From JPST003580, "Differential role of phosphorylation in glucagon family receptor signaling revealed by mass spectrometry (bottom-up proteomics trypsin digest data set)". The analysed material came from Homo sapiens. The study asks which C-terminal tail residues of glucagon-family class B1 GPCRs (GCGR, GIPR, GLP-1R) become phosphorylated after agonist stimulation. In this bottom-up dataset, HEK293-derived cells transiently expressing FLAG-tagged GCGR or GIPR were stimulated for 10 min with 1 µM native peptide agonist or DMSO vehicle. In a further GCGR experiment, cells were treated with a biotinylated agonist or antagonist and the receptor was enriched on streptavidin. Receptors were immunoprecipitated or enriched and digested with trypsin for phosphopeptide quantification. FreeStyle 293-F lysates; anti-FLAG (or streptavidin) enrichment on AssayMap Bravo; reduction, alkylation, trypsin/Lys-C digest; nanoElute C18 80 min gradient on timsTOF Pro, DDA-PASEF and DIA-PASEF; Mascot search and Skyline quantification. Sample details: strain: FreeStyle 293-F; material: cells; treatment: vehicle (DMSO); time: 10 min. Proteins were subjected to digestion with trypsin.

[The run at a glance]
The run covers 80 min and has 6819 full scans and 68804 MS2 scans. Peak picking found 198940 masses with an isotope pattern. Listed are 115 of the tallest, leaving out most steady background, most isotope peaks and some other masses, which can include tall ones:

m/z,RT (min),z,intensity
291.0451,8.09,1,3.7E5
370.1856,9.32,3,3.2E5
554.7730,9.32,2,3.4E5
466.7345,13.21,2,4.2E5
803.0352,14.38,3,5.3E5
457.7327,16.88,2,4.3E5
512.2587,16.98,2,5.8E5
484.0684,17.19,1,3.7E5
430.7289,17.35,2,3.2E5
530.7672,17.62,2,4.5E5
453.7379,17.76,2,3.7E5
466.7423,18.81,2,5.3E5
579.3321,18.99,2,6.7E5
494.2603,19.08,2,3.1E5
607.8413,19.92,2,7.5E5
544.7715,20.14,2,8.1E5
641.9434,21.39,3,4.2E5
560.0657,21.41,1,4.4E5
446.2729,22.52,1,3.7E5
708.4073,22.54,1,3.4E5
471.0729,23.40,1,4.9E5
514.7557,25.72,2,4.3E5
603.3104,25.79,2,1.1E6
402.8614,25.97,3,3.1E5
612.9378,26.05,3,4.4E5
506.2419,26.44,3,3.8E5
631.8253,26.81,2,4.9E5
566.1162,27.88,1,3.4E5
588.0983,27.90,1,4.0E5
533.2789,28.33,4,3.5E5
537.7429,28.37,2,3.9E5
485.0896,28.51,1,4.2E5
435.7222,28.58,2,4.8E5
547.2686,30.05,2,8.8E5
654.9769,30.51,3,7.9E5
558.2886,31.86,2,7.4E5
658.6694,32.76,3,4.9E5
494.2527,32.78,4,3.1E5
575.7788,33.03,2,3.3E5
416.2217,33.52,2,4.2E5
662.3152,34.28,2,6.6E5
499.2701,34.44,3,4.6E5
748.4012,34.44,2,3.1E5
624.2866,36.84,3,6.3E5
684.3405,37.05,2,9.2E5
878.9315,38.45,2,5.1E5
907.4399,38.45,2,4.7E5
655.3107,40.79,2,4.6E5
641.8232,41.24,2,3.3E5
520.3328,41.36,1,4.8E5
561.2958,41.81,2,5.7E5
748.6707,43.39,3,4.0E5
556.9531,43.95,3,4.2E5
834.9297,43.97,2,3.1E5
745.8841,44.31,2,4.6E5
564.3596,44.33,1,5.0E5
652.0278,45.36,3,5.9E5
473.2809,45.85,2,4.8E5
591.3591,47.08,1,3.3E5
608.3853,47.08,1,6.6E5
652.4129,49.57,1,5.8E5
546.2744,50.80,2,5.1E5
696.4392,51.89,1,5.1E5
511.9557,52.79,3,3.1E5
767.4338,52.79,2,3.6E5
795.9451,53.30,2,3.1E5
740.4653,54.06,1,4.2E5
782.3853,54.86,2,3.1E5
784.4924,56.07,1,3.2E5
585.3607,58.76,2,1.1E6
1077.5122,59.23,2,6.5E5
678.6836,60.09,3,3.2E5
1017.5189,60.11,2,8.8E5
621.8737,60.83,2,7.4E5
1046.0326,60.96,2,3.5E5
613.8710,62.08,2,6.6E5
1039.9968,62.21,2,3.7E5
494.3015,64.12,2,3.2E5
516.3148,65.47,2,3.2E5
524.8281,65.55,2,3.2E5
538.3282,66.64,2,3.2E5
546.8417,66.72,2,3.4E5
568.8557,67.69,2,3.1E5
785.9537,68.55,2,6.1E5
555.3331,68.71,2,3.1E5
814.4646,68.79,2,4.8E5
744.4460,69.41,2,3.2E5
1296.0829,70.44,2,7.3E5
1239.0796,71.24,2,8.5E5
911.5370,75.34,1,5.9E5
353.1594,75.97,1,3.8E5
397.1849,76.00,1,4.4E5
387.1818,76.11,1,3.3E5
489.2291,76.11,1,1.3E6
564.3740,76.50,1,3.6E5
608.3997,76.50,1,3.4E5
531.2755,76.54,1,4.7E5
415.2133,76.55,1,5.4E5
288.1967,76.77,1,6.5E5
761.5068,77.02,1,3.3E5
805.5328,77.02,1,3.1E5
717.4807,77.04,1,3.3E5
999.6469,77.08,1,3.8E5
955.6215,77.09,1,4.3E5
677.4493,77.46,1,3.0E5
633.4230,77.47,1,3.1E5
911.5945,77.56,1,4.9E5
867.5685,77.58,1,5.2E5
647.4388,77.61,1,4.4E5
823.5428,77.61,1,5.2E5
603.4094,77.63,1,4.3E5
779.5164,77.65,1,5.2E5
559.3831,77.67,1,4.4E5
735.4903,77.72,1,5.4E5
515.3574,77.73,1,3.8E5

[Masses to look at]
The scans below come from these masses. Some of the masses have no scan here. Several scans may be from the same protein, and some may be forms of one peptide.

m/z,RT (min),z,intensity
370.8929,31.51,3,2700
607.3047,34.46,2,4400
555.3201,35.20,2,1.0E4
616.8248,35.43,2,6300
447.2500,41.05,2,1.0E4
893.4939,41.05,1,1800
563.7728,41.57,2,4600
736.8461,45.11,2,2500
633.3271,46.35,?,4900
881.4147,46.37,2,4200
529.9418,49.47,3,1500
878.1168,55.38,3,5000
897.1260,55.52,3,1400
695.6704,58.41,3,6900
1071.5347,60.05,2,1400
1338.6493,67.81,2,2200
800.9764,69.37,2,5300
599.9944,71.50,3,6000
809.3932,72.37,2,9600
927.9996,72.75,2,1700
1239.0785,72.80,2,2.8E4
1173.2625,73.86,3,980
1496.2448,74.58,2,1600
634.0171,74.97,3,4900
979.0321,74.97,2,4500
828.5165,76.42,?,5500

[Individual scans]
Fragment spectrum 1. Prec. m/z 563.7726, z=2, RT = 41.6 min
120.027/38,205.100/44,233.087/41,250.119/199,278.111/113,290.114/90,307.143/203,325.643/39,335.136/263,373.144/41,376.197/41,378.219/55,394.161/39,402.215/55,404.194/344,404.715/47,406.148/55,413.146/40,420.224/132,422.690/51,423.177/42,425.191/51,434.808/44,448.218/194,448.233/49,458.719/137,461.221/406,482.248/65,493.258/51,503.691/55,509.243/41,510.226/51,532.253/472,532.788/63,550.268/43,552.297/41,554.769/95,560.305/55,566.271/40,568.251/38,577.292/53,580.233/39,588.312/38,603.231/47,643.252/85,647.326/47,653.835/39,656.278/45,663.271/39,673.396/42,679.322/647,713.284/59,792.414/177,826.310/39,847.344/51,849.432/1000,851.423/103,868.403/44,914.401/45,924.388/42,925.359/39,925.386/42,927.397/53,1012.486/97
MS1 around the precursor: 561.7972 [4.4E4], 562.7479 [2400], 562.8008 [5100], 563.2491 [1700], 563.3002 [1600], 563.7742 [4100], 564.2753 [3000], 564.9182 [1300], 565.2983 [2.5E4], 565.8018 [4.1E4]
Proposed peptides:
* [Carbamidomethyl]-GYGLFAGPC[Carbamidomethyl]K (very likely, 90%)
Assigned peaks: [(250.12, "a2"), (278.11, "b2"), (290.11, "y2-NH3"), (307.14, "y2"), (335.14, "b3"), (404.19, "y3"), (420.22, "a4"), (448.22, "b4"), (461.22, "y4"), (532.25, "y5"), (554.77, "p-H2O++"), (679.32, "y6"), (792.41, "y7"), (849.43, "y8"), (1012.49, "y9")]

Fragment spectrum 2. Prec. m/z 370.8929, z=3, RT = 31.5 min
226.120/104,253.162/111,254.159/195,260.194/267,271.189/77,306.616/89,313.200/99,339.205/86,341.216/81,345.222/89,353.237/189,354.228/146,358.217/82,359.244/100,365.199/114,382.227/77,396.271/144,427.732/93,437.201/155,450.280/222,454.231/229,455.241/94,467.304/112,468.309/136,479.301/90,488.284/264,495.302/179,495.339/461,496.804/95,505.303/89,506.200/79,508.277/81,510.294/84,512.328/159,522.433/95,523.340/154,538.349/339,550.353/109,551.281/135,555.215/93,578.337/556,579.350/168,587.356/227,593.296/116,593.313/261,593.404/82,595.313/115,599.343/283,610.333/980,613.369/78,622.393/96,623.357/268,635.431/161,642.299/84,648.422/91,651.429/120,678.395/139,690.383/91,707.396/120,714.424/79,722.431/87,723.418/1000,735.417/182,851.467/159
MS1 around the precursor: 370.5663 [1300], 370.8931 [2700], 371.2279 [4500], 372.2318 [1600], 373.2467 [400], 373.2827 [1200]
Proposed peptides: no reliable match

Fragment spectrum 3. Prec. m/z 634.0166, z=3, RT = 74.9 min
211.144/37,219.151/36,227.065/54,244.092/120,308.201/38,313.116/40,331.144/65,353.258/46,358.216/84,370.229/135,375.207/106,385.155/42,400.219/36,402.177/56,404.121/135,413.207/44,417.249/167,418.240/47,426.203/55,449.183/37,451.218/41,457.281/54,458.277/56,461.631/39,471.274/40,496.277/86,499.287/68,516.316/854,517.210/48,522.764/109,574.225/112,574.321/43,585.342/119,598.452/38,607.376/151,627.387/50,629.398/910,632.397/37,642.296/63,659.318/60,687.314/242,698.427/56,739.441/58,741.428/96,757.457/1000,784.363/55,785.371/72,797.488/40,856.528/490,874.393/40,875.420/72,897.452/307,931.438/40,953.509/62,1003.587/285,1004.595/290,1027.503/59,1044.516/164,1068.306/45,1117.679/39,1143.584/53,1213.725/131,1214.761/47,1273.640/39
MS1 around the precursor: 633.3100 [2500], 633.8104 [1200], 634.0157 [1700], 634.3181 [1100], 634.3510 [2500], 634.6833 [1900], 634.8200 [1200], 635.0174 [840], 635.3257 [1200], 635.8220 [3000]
Proposed peptides:
* GIDQC[Carbamidomethyl]IPLFVQLVLER (near certain, 99%)
Assigned peaks: [(211.14, "internal-IP"), (244.09, "internal-DQ"), (358.22, "internal-PLF"), (370.23, "y6-H2O++"), (400.22, "y3-NH3"), (404.12, "internal-DQC[Carbamidomethyl]"), (417.25, "y3"), (457.28, "internal-PLFV"), (499.29, "y4-NH3"), (516.32, "y4"), (517.21, "internal-IDQC[Carbamidomethyl]"), (574.23, "b5"), (585.34, "internal-PLFVQ"), (607.38, "y10++"), (629.40, "y5"), (659.32, "a6"), (687.31, "b6"), (698.43, "internal-PLFVQL"), (739.44, "y6-H2O"), (757.46, "y6"), (784.36, "b7"), (856.53, "y7"), (897.45, "b8"), (1003.59, "y8"), (1004.60, "y8 13C"), (1027.50, "b9-NH3"), (1044.52, "b9"), (1143.58, "b10"), (1213.73, "y10")]

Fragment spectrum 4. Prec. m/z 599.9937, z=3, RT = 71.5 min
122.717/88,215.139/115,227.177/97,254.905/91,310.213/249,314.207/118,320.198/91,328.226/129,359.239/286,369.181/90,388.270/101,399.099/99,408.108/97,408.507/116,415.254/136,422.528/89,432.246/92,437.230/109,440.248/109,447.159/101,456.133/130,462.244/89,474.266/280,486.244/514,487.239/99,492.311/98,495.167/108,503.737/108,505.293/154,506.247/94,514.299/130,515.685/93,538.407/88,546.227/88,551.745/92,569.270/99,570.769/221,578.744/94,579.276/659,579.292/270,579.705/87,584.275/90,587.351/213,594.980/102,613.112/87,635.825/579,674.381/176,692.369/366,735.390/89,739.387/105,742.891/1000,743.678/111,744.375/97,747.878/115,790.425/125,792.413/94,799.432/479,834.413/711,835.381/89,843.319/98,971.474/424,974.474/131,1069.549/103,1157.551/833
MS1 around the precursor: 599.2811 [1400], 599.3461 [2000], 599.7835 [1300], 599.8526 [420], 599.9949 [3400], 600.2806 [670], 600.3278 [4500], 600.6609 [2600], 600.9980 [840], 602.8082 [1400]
Proposed peptides:
* SLLTLLWHC[Carbamidomethyl]SLDALR (near certain, 99%)
Assigned peaks: [(215.14, "internal-LT"), (227.18, "internal-LL"), (310.21, "internal-LLT-H2O"), (314.21, "b3"), (328.23, "internal-LLT"), (359.24, "y3"), (415.25, "b4"), (437.23, "internal-LWH"), (474.27, "y4"), (486.24, "y8++"), (514.30, "internal-TLLW"), (570.77, "y9-NH3++"), (579.28, "y9++"), (587.35, "y5"), (635.83, "y10++"), (674.38, "y6"), (692.37, "y11++"), (742.89, "y12++"), (790.43, "y13-H2O++"), (799.43, "y13++"), (834.41, "y7"), (971.47, "y8"), (1157.55, "y9")]

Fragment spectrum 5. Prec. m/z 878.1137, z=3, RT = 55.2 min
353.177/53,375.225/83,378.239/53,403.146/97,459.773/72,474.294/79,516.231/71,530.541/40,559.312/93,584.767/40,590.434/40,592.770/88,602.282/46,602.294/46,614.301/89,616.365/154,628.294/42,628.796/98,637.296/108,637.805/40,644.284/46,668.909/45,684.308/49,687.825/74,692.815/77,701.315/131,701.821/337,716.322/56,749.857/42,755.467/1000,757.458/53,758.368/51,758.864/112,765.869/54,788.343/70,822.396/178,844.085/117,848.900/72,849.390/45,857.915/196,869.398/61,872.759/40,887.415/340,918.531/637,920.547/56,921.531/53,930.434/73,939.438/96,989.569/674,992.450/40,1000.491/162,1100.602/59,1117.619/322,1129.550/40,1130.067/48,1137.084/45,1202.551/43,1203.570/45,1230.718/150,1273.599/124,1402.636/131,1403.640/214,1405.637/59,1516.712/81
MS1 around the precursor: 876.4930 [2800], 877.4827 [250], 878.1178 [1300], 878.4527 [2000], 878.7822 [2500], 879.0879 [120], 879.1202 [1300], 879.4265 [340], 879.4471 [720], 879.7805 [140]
Proposed peptides:
* KEEENASVIDSAELQAYPALVVEK (near certain, 99%)
Assigned peaks: [(375.23, "y3"), (378.24, "y7++"), (403.15, "internal-DSAE"), (459.77, "y8++"), (474.29, "y4"), (516.23, "b4"), (559.31, "y10++"), (592.77, "b11-H2O++"), (628.29, "b12-H2O++"), (628.80, "b12-NH3++"), (637.30, "b12++"), (692.82, "b13-H2O++"), (701.32, "b6"), (701.82, "b13++"), (749.86, "b14-NH3++"), (755.47, "y7"), (758.37, "b14++"), (788.34, "b7"), (822.40, "b15++"), (848.90, "b16-H2O++"), (849.39, "b16-NH3++"), (857.92, "b16++"), (869.40, "b8-H2O"), (887.42, "b8"), (918.53, "y8"), (930.43, "b17-H2O++"), (939.44, "b17++"), (989.57, "y9"), (1000.49, "b9"), (1100.60, "y10-NH3"), (1117.62, "y10"), (1129.55, "b21++"), (1202.55, "b11"), (1230.72, "y11"), (1273.60, "b12"), (1402.64, "b13"), (1403.64, "b13 13C")]

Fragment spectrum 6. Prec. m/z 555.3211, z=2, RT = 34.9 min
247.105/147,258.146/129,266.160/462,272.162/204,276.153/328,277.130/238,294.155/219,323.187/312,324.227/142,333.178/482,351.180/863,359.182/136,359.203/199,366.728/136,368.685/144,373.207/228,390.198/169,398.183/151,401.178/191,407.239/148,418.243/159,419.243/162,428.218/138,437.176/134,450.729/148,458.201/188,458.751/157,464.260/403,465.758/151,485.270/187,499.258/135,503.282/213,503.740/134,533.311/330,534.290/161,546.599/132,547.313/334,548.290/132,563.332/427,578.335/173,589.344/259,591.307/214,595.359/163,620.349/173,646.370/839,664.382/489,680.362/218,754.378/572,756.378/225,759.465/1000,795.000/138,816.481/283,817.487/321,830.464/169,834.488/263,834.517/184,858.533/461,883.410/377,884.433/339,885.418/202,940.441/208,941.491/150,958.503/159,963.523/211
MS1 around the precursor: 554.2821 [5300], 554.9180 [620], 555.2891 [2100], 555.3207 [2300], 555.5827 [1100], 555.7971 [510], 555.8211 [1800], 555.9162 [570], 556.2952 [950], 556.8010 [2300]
Proposed peptides: unassigned

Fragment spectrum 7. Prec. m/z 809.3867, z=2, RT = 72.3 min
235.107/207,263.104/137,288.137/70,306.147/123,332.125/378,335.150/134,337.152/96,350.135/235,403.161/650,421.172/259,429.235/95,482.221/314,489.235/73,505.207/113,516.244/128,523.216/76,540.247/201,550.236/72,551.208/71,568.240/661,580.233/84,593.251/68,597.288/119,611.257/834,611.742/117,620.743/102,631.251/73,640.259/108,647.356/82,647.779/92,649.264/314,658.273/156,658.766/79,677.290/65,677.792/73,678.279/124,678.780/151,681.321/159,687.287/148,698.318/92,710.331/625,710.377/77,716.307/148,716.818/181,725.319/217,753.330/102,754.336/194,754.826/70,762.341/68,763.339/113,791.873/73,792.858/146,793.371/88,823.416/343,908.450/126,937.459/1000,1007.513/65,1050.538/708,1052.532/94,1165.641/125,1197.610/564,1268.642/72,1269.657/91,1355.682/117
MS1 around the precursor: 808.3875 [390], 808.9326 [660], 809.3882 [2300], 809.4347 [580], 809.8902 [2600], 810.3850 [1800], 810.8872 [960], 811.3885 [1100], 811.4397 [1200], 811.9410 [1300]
Proposed peptides:
* DFSAFINLVEFC[Carbamidomethyl]R (near certain, 99%)
Assigned peaks: [(235.11, "a2"), (263.10, "b2"), (288.14, "internal-FSA-H2O"), (306.15, "internal-FSA"), (332.13, "b3-H2O"), (335.15, "y2"), (350.14, "b3"), (403.16, "b4-H2O"), (421.17, "b4"), (482.22, "y3"), (540.25, "a5"), (550.24, "b5-H2O"), (568.24, "b5"), (593.25, "y4-H2O"), (611.26, "y4"), (681.32, "b6"), (710.33, "y5"), (823.42, "y6"), (908.45, "b8"), (937.46, "y7"), (1007.51, "b9"), (1050.54, "y8"), (1197.61, "y9"), (1268.64, "y10"), (1355.68, "y11")]

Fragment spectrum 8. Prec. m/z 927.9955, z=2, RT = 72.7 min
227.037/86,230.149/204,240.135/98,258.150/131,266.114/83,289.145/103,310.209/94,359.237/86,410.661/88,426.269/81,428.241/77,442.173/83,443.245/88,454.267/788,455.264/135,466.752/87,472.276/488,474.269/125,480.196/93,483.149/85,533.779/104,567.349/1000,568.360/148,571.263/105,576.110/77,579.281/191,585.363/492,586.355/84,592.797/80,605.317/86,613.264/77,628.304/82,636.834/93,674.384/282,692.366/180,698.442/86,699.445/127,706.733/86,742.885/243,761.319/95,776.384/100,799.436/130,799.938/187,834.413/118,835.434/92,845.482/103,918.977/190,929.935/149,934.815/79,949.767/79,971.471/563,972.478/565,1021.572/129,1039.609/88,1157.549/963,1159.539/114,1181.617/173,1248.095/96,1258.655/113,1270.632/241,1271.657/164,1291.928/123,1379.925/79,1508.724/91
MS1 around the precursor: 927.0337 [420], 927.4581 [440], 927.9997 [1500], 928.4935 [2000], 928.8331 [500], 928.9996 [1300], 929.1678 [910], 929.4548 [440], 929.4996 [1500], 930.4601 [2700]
Compared with scan 4, this peptide measures about 57.02 Da heavier. Recurring here: scan 4's y6, y7, y8, y9, y9++, y11++, y12++ and y13++. Shifted by that mass: scan 4's b4 to 472.28.
Proposed peptides:
* [Carbamidomethyl]-SLLTLLWHC[Carbamidomethyl]SLDALR (likely, 75%)
Assigned peaks: [(230.15, "a2"), (240.14, "b2-H2O"), (258.15, "b2"), (359.24, "y3"), (454.27, "b4-H2O"), (472.28, "b4"), (474.27, "y4"), (567.35, "b5-H2O"), (579.28, "y9++"), (585.36, "b5"), (674.38, "y6"), (692.37, "y11++"), (698.44, "b6"), (742.89, "y12++"), (799.44, "y13++"), (799.94, "y13++ 13C"), (834.41, "y7"), (918.98, "p-H2O++"), (971.47, "y8"), (972.48, "y8 13C"), (1021.57, "b8"), (1157.55, "y9"), (1181.62, "b9"), (1270.63, "y10")]

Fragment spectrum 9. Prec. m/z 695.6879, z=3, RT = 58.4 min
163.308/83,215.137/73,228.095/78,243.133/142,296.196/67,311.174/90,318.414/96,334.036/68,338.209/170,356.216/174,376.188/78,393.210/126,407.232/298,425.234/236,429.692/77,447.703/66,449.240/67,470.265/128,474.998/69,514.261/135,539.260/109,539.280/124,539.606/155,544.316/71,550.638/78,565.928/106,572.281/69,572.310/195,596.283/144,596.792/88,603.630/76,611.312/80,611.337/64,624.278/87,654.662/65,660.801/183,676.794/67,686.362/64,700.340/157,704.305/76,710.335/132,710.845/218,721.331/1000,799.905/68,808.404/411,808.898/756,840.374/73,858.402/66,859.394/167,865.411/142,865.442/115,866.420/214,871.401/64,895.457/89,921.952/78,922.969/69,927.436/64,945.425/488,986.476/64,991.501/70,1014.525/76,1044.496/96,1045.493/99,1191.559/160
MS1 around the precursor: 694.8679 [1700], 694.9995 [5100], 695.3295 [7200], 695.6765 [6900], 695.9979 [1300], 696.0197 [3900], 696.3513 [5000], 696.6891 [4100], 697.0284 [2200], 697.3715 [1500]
Proposed peptides:
* ELLNPVVEFVSHPSTTC[Carbamidomethyl]R (near certain, 99%)
Assigned peaks: [(215.14, "a2"), (243.13, "b2"), (296.20, "internal-PVV"), (311.17, "internal-NPV"), (338.21, "b3-H2O"), (356.22, "b3"), (376.19, "internal-VEF"), (429.69, "y7++"), (470.27, "b4"), (572.31, "internal-PVVEF"), (596.28, "y10++"), (624.28, "y5"), (660.80, "y11++"), (704.31, "y6-NH3"), (710.34, "y12++"), (721.33, "y6"), (808.40, "y14++"), (808.90, "y14++ 13C"), (840.37, "y7-H2O"), (858.40, "y7"), (865.41, "y15++"), (921.95, "y16++"), (945.43, "y8"), (1044.50, "y9"), (1045.49, "y9 13C"), (1191.56, "y10")]

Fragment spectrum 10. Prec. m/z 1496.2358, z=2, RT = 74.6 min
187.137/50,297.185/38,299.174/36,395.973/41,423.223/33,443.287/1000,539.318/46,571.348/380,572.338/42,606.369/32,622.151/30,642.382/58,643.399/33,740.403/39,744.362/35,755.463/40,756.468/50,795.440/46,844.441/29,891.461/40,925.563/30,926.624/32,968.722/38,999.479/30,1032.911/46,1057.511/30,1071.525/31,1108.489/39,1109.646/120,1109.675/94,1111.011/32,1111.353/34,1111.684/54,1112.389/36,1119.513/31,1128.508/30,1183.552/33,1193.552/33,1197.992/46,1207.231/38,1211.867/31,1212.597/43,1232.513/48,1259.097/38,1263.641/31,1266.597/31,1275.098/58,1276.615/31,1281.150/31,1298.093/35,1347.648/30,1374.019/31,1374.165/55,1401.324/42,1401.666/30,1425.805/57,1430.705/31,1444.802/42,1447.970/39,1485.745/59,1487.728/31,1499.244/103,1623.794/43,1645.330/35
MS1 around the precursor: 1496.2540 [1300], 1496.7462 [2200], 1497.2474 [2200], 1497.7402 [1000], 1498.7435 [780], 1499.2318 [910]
Proposed peptides:
* EEGVSFLINTFEGGGC[Carbamidomethyl]GQPSGILAQPTLL (toss-up, 60%)
Assigned peaks: [(443.29, "y4"), (539.32, "internal-PSGILA"), (571.35, "y5"), (642.38, "y6"), (744.36, "b7-H2O"), (755.46, "y7"), (925.56, "y9"), (1109.65, "y11"), (1487.73, "p-NH3++")]

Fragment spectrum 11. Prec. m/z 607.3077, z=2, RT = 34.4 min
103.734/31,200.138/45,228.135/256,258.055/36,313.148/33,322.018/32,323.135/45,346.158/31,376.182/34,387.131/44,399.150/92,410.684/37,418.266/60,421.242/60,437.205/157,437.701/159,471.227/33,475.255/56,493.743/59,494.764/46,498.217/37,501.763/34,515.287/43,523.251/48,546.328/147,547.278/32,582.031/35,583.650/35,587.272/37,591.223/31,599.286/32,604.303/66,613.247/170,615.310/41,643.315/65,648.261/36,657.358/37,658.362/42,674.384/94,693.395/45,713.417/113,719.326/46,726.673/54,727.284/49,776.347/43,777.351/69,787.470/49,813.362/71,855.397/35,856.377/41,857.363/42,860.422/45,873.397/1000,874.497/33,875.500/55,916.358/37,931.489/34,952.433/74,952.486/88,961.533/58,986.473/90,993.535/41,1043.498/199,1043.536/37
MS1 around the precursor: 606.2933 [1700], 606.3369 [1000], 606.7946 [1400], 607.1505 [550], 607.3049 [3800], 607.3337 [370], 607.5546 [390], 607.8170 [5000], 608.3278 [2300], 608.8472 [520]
Proposed peptides: no peptide assigned

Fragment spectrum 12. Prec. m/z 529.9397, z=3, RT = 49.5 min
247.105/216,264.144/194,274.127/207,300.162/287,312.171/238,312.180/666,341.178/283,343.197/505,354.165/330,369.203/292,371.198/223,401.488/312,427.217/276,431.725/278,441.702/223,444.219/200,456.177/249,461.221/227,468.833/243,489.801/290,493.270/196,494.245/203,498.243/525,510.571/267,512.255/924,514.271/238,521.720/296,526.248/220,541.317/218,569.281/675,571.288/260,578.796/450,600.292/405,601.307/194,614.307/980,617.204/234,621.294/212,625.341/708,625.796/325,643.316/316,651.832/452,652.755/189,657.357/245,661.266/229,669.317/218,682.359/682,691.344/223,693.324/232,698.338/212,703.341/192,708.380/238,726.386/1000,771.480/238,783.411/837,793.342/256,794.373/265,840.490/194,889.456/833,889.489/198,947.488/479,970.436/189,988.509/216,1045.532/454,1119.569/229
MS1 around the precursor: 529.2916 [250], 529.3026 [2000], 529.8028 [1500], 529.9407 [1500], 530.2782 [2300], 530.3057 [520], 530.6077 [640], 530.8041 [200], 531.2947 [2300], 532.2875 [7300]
Proposed peptides:
* [Carbamidomethyl]-TALQEVYTLAEHR (likely, 70%)
Assigned peaks: [(312.18, "y2"), (343.20, "b3"), (494.25, "y4-H2O"), (512.26, "y4"), (600.29, "b5"), (614.31, "y10-H2O++"), (625.34, "y5"), (698.34, "b12-H2O++"), (708.38, "y6-H2O"), (726.39, "y6"), (889.46, "y7"), (988.51, "y8")]

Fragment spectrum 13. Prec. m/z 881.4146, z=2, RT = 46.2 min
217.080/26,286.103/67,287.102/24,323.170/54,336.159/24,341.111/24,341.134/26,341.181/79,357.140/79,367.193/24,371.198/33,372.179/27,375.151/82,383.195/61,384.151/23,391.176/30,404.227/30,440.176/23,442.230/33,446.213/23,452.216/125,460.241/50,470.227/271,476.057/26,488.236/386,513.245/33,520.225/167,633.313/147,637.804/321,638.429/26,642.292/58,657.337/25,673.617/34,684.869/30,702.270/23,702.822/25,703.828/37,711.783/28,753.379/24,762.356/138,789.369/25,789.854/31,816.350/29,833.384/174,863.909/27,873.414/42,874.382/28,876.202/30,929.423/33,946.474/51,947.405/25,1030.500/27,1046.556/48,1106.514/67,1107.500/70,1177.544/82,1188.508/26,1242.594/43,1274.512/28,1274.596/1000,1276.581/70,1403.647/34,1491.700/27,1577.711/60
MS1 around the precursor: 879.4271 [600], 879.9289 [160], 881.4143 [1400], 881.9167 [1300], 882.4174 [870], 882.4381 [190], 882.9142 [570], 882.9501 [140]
Proposed peptides:
* ALSSEPAC[Carbamidomethyl]LAEIEEDK (near certain, 99%)
Assigned peaks: [(217.08, "internal-SE"), (341.18, "b4-H2O"), (372.18, "internal-EIE"), (391.18, "y3"), (460.24, "a5"), (470.23, "b5-H2O"), (488.24, "b5"), (520.23, "y4"), (633.31, "y5"), (637.80, "y11++"), (642.29, "internal-PAC[Carbamidomethyl]LAE"), (762.36, "y6"), (789.37, "y14++"), (816.35, "b8"), (833.38, "y7"), (929.42, "b9"), (946.47, "y8"), (1106.51, "y9"), (1177.54, "y10"), (1242.59, "b12"), (1274.60, "y11"), (1403.65, "y12"), (1577.71, "y14")]

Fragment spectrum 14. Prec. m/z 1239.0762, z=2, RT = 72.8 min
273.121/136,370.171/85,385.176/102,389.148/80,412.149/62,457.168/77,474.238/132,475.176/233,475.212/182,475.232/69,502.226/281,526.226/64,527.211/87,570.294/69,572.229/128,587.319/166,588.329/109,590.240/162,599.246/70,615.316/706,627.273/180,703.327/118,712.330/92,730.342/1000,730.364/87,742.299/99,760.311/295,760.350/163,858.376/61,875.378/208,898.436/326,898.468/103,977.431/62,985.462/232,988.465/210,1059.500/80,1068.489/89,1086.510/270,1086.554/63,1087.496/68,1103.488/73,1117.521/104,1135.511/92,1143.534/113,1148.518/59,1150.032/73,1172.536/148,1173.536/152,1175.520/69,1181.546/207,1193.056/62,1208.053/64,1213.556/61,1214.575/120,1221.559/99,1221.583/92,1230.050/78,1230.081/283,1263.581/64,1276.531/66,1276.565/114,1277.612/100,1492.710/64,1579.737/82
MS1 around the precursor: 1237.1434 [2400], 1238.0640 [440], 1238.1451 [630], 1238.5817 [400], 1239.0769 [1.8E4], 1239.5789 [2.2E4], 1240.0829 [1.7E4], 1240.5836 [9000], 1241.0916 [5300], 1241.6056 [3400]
Proposed peptides:
* ENSEYFFRVFAEN[Deamidated]QAGLSDPR (long shot, 25%)
* ENSEYFFRVFAENQ[Deamidated]AGLSDPR (long shot, 15%)
Assigned peaks for the first candidate: [(370.17, "y3-NH3"), (474.24, "y4"), (570.29, "y5-NH3"), (587.32, "y5"), (760.35, "b12++"), (1087.50, "y10"), (1103.49, "b19++"), (1117.52, "y19++"), (1172.54, "b9"), (1173.54, "b9 13C"), (1230.08, "p-H2O++")]

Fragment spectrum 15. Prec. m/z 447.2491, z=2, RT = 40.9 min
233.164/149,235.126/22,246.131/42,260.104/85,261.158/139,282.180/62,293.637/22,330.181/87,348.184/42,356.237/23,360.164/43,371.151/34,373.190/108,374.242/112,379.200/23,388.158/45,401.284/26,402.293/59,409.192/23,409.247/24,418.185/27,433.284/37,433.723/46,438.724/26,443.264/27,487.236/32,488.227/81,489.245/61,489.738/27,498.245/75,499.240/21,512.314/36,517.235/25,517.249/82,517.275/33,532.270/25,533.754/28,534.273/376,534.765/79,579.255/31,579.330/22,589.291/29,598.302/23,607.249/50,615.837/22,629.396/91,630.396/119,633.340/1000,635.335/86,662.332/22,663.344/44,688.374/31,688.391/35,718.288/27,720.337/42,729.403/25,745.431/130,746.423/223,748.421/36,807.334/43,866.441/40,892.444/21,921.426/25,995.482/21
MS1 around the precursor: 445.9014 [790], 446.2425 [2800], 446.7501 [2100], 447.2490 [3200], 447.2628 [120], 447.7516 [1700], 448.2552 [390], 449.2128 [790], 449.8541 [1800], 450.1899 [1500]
Proposed peptides:
* FIVC[Carbamidomethyl]LNK (near certain, 98%)
Assigned peaks: [(233.16, "a2"), (260.10, "internal-VC[Carbamidomethyl]"), (261.16, "b2"), (373.19, "internal-IVC[Carbamidomethyl]"), (374.24, "y3"), (487.24, "internal-VC[Carbamidomethyl]LN"), (517.25, "y4-NH3"), (534.27, "y4"), (633.34, "b5"), (729.40, "y6-NH3"), (746.42, "y6")]

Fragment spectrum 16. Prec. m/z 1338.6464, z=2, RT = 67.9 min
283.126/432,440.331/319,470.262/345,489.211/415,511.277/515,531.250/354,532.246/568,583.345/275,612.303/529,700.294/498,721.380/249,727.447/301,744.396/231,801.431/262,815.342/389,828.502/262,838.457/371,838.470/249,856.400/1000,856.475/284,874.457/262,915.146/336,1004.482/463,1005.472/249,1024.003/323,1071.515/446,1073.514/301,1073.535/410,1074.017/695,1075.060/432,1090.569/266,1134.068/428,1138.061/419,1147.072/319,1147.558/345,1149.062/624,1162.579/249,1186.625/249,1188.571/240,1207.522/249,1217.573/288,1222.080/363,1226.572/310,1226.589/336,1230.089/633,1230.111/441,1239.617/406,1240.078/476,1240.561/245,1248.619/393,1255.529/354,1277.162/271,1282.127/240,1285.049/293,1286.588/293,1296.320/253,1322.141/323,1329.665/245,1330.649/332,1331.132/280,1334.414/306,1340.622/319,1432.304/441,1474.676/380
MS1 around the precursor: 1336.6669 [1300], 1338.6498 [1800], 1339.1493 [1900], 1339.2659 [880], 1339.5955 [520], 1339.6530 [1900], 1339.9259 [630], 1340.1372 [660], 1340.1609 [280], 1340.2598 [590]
Proposed peptides:
* ILQIDSSVSFNTSHGSFPEVFTTY (very likely, 85%)
Assigned peaks: [(283.13, "y2"), (470.26, "internal-LQID"), (531.25, "y4"), (583.35, "b5"), (612.30, "y5-H2O"), (838.47, "b8-H2O"), (856.40, "y7"), (856.48, "b8"), (1024.00, "b19++"), (1073.54, "b20++"), (1090.57, "b10"), (1138.06, "b21-H2O++"), (1147.07, "b21++"), (1186.63, "b11-H2O"), (1188.57, "b22-H2O++"), (1239.62, "b23-NH3++"), (1282.13, "y23++"), (1329.67, "p-H2O++")]

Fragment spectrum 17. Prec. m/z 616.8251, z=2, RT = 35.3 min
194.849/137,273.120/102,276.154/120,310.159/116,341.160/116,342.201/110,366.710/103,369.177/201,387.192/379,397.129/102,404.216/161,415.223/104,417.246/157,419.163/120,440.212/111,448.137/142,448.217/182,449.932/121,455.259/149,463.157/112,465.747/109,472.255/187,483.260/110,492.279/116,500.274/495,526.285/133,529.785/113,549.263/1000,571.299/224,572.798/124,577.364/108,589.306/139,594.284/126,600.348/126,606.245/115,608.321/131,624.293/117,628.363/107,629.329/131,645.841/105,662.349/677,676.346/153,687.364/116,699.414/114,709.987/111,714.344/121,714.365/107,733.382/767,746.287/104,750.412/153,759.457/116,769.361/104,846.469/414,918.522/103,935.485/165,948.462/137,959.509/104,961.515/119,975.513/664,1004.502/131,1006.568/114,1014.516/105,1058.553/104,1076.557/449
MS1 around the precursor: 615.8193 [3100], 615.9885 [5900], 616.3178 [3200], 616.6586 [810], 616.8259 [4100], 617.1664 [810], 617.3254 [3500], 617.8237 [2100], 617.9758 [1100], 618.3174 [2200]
Proposed peptides:
* [Carbamidomethyl]-VTELALTASDR (very likely, 90%)
Assigned peaks: [(273.12, "y2-NH3"), (369.18, "b3-H2O"), (387.19, "b3"), (415.22, "y8-NH3++"), (448.22, "y4"), (500.27, "b4"), (529.79, "y10-H2O++"), (549.26, "y5"), (608.32, "p-NH3++"), (662.35, "y6"), (733.38, "y7"), (846.47, "y8"), (975.51, "y9"), (1058.55, "b10"), (1076.56, "y10")]

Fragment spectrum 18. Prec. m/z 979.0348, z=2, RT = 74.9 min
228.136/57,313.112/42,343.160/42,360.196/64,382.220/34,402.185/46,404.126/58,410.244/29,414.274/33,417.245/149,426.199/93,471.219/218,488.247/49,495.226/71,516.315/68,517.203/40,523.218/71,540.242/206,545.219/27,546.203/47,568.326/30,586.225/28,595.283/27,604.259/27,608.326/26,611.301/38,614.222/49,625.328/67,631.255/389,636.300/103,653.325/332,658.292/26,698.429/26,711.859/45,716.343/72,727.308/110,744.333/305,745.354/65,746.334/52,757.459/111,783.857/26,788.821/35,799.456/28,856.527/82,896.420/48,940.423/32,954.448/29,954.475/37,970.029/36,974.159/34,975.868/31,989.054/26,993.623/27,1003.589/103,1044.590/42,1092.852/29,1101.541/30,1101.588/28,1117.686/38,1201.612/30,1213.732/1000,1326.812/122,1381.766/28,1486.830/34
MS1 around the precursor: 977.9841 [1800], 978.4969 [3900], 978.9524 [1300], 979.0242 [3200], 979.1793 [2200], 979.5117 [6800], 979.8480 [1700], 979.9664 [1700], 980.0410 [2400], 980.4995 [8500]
Against scan 3, this peptide measures about 57.03 Da heavier. Recurring here: scan 3's y3, y4, y6, y7, y8 and y10. Moved by the same mass: that scan's b5 to 631.26, b6 to 744.33, b8 to 954.48, b9 to 1101.54.
Proposed peptides:
* [Carbamidomethyl]-GIDQC[Carbamidomethyl]IPLFVQLVLER (likely, 75%)
Assigned peaks: [(228.14, "b2"), (343.16, "b3"), (404.13, "internal-DQC[Carbamidomethyl]"), (417.25, "y3"), (471.22, "b4"), (516.32, "y4"), (614.22, "b5-NH3"), (631.26, "b5"), (698.43, "internal-PLFVQL"), (716.34, "a6"), (727.31, "b6-NH3"), (744.33, "b6"), (757.46, "y6"), (799.46, "y13-NH3++"), (856.53, "y7"), (954.48, "b8"), (970.03, "p-H2O++"), (1003.59, "y8"), (1101.54, "b9"), (1213.73, "y10"), (1326.81, "y11"), (1486.83, "y12")]

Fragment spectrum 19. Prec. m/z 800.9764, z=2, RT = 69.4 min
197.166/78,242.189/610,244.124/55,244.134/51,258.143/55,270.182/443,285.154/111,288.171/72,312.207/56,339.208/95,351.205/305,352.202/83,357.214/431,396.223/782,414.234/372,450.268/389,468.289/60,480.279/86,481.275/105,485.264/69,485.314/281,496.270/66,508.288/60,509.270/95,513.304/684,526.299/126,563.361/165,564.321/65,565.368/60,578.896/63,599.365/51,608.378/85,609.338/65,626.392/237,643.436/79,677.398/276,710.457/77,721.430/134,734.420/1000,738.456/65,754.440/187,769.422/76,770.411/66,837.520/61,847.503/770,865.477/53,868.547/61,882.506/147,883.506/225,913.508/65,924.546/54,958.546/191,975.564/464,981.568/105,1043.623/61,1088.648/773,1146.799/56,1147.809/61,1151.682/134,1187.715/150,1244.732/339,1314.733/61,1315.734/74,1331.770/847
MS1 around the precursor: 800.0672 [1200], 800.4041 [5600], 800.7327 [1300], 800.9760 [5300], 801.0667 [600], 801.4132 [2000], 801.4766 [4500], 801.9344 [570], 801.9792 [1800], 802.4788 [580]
Proposed peptides: not identified

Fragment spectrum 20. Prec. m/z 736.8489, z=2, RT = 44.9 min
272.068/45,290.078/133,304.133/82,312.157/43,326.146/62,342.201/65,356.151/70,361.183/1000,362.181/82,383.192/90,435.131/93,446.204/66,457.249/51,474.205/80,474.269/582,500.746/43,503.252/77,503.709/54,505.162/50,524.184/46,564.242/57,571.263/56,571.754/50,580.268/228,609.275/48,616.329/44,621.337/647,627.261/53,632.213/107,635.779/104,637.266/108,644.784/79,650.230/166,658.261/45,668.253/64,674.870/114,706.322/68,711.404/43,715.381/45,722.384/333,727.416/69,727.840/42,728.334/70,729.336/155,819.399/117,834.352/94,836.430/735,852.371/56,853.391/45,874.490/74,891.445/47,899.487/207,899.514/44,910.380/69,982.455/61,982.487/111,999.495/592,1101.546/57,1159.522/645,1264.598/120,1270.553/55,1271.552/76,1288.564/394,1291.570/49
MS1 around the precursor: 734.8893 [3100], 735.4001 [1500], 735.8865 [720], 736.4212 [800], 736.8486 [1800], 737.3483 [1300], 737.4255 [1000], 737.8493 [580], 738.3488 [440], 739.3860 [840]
Proposed peptides:
* ALEC[Carbamidomethyl]YNTFIGER (near certain, 99%)
Assigned peaks: [(361.18, "y3"), (474.21, "b4"), (474.27, "y4"), (571.26, "y9-H2O++"), (571.75, "y9-NH3++"), (580.27, "y9++"), (609.28, "a5"), (621.34, "y5"), (635.78, "y10-H2O++"), (637.27, "b5"), (644.78, "y10++"), (722.38, "y6"), (727.84, "p-H2O++"), (728.33, "p-NH3++"), (819.40, "y7-NH3"), (834.35, "b7-H2O"), (836.43, "y7"), (982.46, "y8-NH3"), (999.50, "y8"), (1159.52, "y9"), (1270.55, "y10-H2O"), (1271.55, "y10-NH3"), (1288.56, "y10")]

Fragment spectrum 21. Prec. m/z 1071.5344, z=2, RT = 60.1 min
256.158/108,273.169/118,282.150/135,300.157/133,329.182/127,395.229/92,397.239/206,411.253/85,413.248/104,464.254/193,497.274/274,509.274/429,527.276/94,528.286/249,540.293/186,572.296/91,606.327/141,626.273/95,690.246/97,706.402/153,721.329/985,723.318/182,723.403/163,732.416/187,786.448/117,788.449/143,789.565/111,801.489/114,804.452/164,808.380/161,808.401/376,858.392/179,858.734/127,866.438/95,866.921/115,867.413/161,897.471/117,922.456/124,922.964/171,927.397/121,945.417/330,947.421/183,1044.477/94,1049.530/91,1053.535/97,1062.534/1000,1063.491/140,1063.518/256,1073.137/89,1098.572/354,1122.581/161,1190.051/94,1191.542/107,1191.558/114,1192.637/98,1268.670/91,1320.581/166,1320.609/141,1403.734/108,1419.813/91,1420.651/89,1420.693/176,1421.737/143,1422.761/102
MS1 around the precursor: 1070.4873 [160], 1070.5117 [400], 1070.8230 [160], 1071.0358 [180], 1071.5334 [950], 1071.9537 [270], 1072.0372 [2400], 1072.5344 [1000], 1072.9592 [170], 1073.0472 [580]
Proposed peptides:
* [Carbamidomethyl]-ELLNPVVEFVSHPSTTC[Carbamidomethyl]R (toss-up, 45%)
* E[Carbamidomethyl]LLNPVVEFVSHPSTTC[Carbamidomethyl]R (long shot, 15%)
Assigned peaks for the first candidate: [(282.15, "b2-H2O"), (300.16, "b2"), (395.23, "b3-H2O"), (509.27, "b4-H2O"), (527.28, "b4"), (606.33, "b5-H2O"), (721.33, "y6"), (723.40, "b6"), (804.45, "b7-H2O"), (808.40, "y14++"), (858.39, "y7"), (927.40, "y8-H2O"), (945.42, "y8"), (1044.48, "y9"), (1062.53, "p-H2O++"), (1098.57, "b9"), (1191.56, "y10"), (1320.61, "y11"), (1403.73, "b12-H2O"), (1421.74, "b12")]

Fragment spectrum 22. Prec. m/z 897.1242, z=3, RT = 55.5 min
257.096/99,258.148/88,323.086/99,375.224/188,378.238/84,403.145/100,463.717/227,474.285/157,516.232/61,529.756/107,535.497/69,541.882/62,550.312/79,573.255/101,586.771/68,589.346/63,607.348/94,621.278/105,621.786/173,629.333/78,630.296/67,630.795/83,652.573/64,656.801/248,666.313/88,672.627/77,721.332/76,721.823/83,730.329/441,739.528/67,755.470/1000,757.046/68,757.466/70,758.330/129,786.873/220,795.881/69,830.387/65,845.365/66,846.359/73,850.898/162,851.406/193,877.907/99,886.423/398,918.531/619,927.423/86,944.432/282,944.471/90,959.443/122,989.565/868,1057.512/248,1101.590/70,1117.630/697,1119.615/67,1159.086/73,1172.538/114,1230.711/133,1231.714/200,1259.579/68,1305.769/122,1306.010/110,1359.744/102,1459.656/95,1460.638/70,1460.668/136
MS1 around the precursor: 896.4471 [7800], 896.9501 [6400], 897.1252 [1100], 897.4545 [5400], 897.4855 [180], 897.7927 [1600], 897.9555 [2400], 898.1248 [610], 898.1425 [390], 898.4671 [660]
Proposed peptides:
* [Carbamidomethyl]-KEEENASVIDSAELQAYPALVVEK (long shot, 35%)
* KE[Carbamidomethyl]EENASVIDSAELQAYPALVVEK (long shot, 15%)
* KEEE[Carbamidomethyl]NASVIDSAELQAYPALVVEK (long shot, 10%)
* KEE[Carbamidomethyl]ENASVIDSAELQAYPALVVEK (long shot, 10%)
Assigned peaks for the first candidate: [(258.15, "y2-H2O"), (375.22, "y3"), (378.24, "y7++"), (403.15, "internal-DSAE"), (463.72, "b8-H2O++"), (474.29, "y4"), (550.31, "y10-H2O++"), (573.26, "b4"), (586.77, "b10++"), (607.35, "y11-NH3++"), (621.28, "b11-H2O++"), (621.79, "b11-NH3++"), (630.30, "b11++"), (630.80, "b11++ 13C"), (656.80, "b12-H2O++"), (721.33, "b13-H2O++"), (721.82, "b13-NH3++"), (730.33, "b13++"), (755.47, "y7"), (758.33, "b6"), (786.87, "b14++"), (845.37, "b7"), (850.90, "b15++"), (851.41, "b15++ 13C"), (877.91, "b16-NH3++"), (886.42, "b16++"), (918.53, "y8"), (927.42, "b8-NH3"), (944.43, "b8"), (959.44, "b17-NH3++"), (989.57, "y9"), (1057.51, "b9"), (1117.63, "y10"), (1172.54, "b10"), (1230.71, "y11"), (1231.71, "y11 13C"), (1259.58, "b11"), (1359.74, "y12"), (1459.66, "b13"), (1460.67, "b13 13C")]

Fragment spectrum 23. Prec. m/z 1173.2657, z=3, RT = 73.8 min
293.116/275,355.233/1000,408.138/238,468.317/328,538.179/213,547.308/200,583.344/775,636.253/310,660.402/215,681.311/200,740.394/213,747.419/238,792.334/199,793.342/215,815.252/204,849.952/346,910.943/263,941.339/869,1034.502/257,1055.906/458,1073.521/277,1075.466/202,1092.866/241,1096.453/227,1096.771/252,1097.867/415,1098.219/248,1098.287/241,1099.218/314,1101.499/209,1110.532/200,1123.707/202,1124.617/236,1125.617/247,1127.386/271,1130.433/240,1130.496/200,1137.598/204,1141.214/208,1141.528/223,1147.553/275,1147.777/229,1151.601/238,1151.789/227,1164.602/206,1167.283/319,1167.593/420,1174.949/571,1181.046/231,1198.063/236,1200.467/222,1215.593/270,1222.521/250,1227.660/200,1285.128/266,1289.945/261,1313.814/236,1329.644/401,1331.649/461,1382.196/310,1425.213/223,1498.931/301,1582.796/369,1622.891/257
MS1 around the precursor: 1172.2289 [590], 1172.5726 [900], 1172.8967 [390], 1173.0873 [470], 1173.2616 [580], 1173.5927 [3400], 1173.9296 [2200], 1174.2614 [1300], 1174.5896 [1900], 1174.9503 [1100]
Relative to scan 16, the neutral mass is about 841.50 Da heavier. Recurring here: scan 16's b5 and b20++. Shifted by that mass: scan 16's y2 to 1124.62 (y10 here).
Proposed peptides:
* ILQIDSSVSFNTSHGSFPEVFTTYISLLADTK (very likely, 90%)
Assigned peaks: [(355.23, "b3"), (468.32, "b4"), (547.31, "y5"), (583.34, "b5"), (747.42, "y7"), (910.94, "b17++"), (1073.52, "b20++"), (1097.87, "y30+++"), (1124.62, "y10"), (1125.62, "y10 13C"), (1167.59, "p-NH3+++"), (1329.64, "b24++"), (1331.65, "y24++")]

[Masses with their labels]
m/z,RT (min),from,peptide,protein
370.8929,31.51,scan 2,not assigned,-
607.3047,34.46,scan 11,not assigned,-
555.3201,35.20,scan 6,not assigned,-
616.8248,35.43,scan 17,[Carbamidomethyl]-VTELALTASDR,PRKDC
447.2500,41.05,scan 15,FIVC[Carbamidomethyl]LNK,PRKDC
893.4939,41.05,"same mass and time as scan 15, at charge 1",FIVC[Carbamidomethyl]LNK,PRKDC
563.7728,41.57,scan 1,[Carbamidomethyl]-GYGLFAGPC[Carbamidomethyl]K,PRKDC
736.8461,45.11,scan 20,ALEC[Carbamidomethyl]YNTFIGER,PRKDC
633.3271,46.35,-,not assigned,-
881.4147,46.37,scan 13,ALSSEPAC[Carbamidomethyl]LAEIEEDK,PRKDC
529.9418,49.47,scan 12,[Carbamidomethyl]-TALQEVYTLAEHR (uncertain),"IPO8, if the peptide is right"
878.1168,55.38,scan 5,KEEENASVIDSAELQAYPALVVEK,PRKDC
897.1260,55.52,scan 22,[Carbamidomethyl]-KEEENASVIDSAELQAYPALVVEK (only a guess),"PRKDC, if the peptide is right"
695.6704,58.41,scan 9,ELLNPVVEFVSHPSTTC[Carbamidomethyl]R,PRKDC
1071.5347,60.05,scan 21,[Carbamidomethyl]-ELLNPVVEFVSHPSTTC[Carbamidomethyl]R (only a guess),"PRKDC, if the peptide is right"
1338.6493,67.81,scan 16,ILQIDSSVSFNTSHGSFPEVFTTY,PRKDC
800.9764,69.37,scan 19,not assigned,-
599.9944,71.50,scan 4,SLLTLLWHC[Carbamidomethyl]SLDALR,PRKDC
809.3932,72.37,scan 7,DFSAFINLVEFC[Carbamidomethyl]R,PRKDC
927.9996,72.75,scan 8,[Carbamidomethyl]-SLLTLLWHC[Carbamidomethyl]SLDALR (uncertain),"PRKDC, if the peptide is right"
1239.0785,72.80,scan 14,ENSEYFFRVFAEN[Deamidated]QAGLSDPR (only a guess),"TTN, if the peptide is right"
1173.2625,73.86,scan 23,ILQIDSSVSFNTSHGSFPEVFTTYISLLADTK,PRKDC
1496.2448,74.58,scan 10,EEGVSFLINTFEGGGC[Carbamidomethyl]GQPSGILAQPTLL (uncertain),"PRKDC, if the peptide is right"
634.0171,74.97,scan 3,GIDQC[Carbamidomethyl]IPLFVQLVLER,IPO8
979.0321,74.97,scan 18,[Carbamidomethyl]-GIDQC[Carbamidomethyl]IPLFVQLVLER (uncertain),"IPO8, if the peptide is right"
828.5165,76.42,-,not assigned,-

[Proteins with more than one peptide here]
- Scans 1, 4, 5, 7, 9, 13, 15, 16, 17, 20 and 23: 11 peptides of DNA-dependent protein kinase catalytic subunit (PRKDC, P78527). These scans cover residues 365-374, 619-631, 914-924, 1263-1274, 1652-1683, 1823-1837, 2360-2366, 2453-2470, 3340-3355 and 3426-3449 of its 4128 residues. Scans 8, 10, 21 and 22 may belong here too.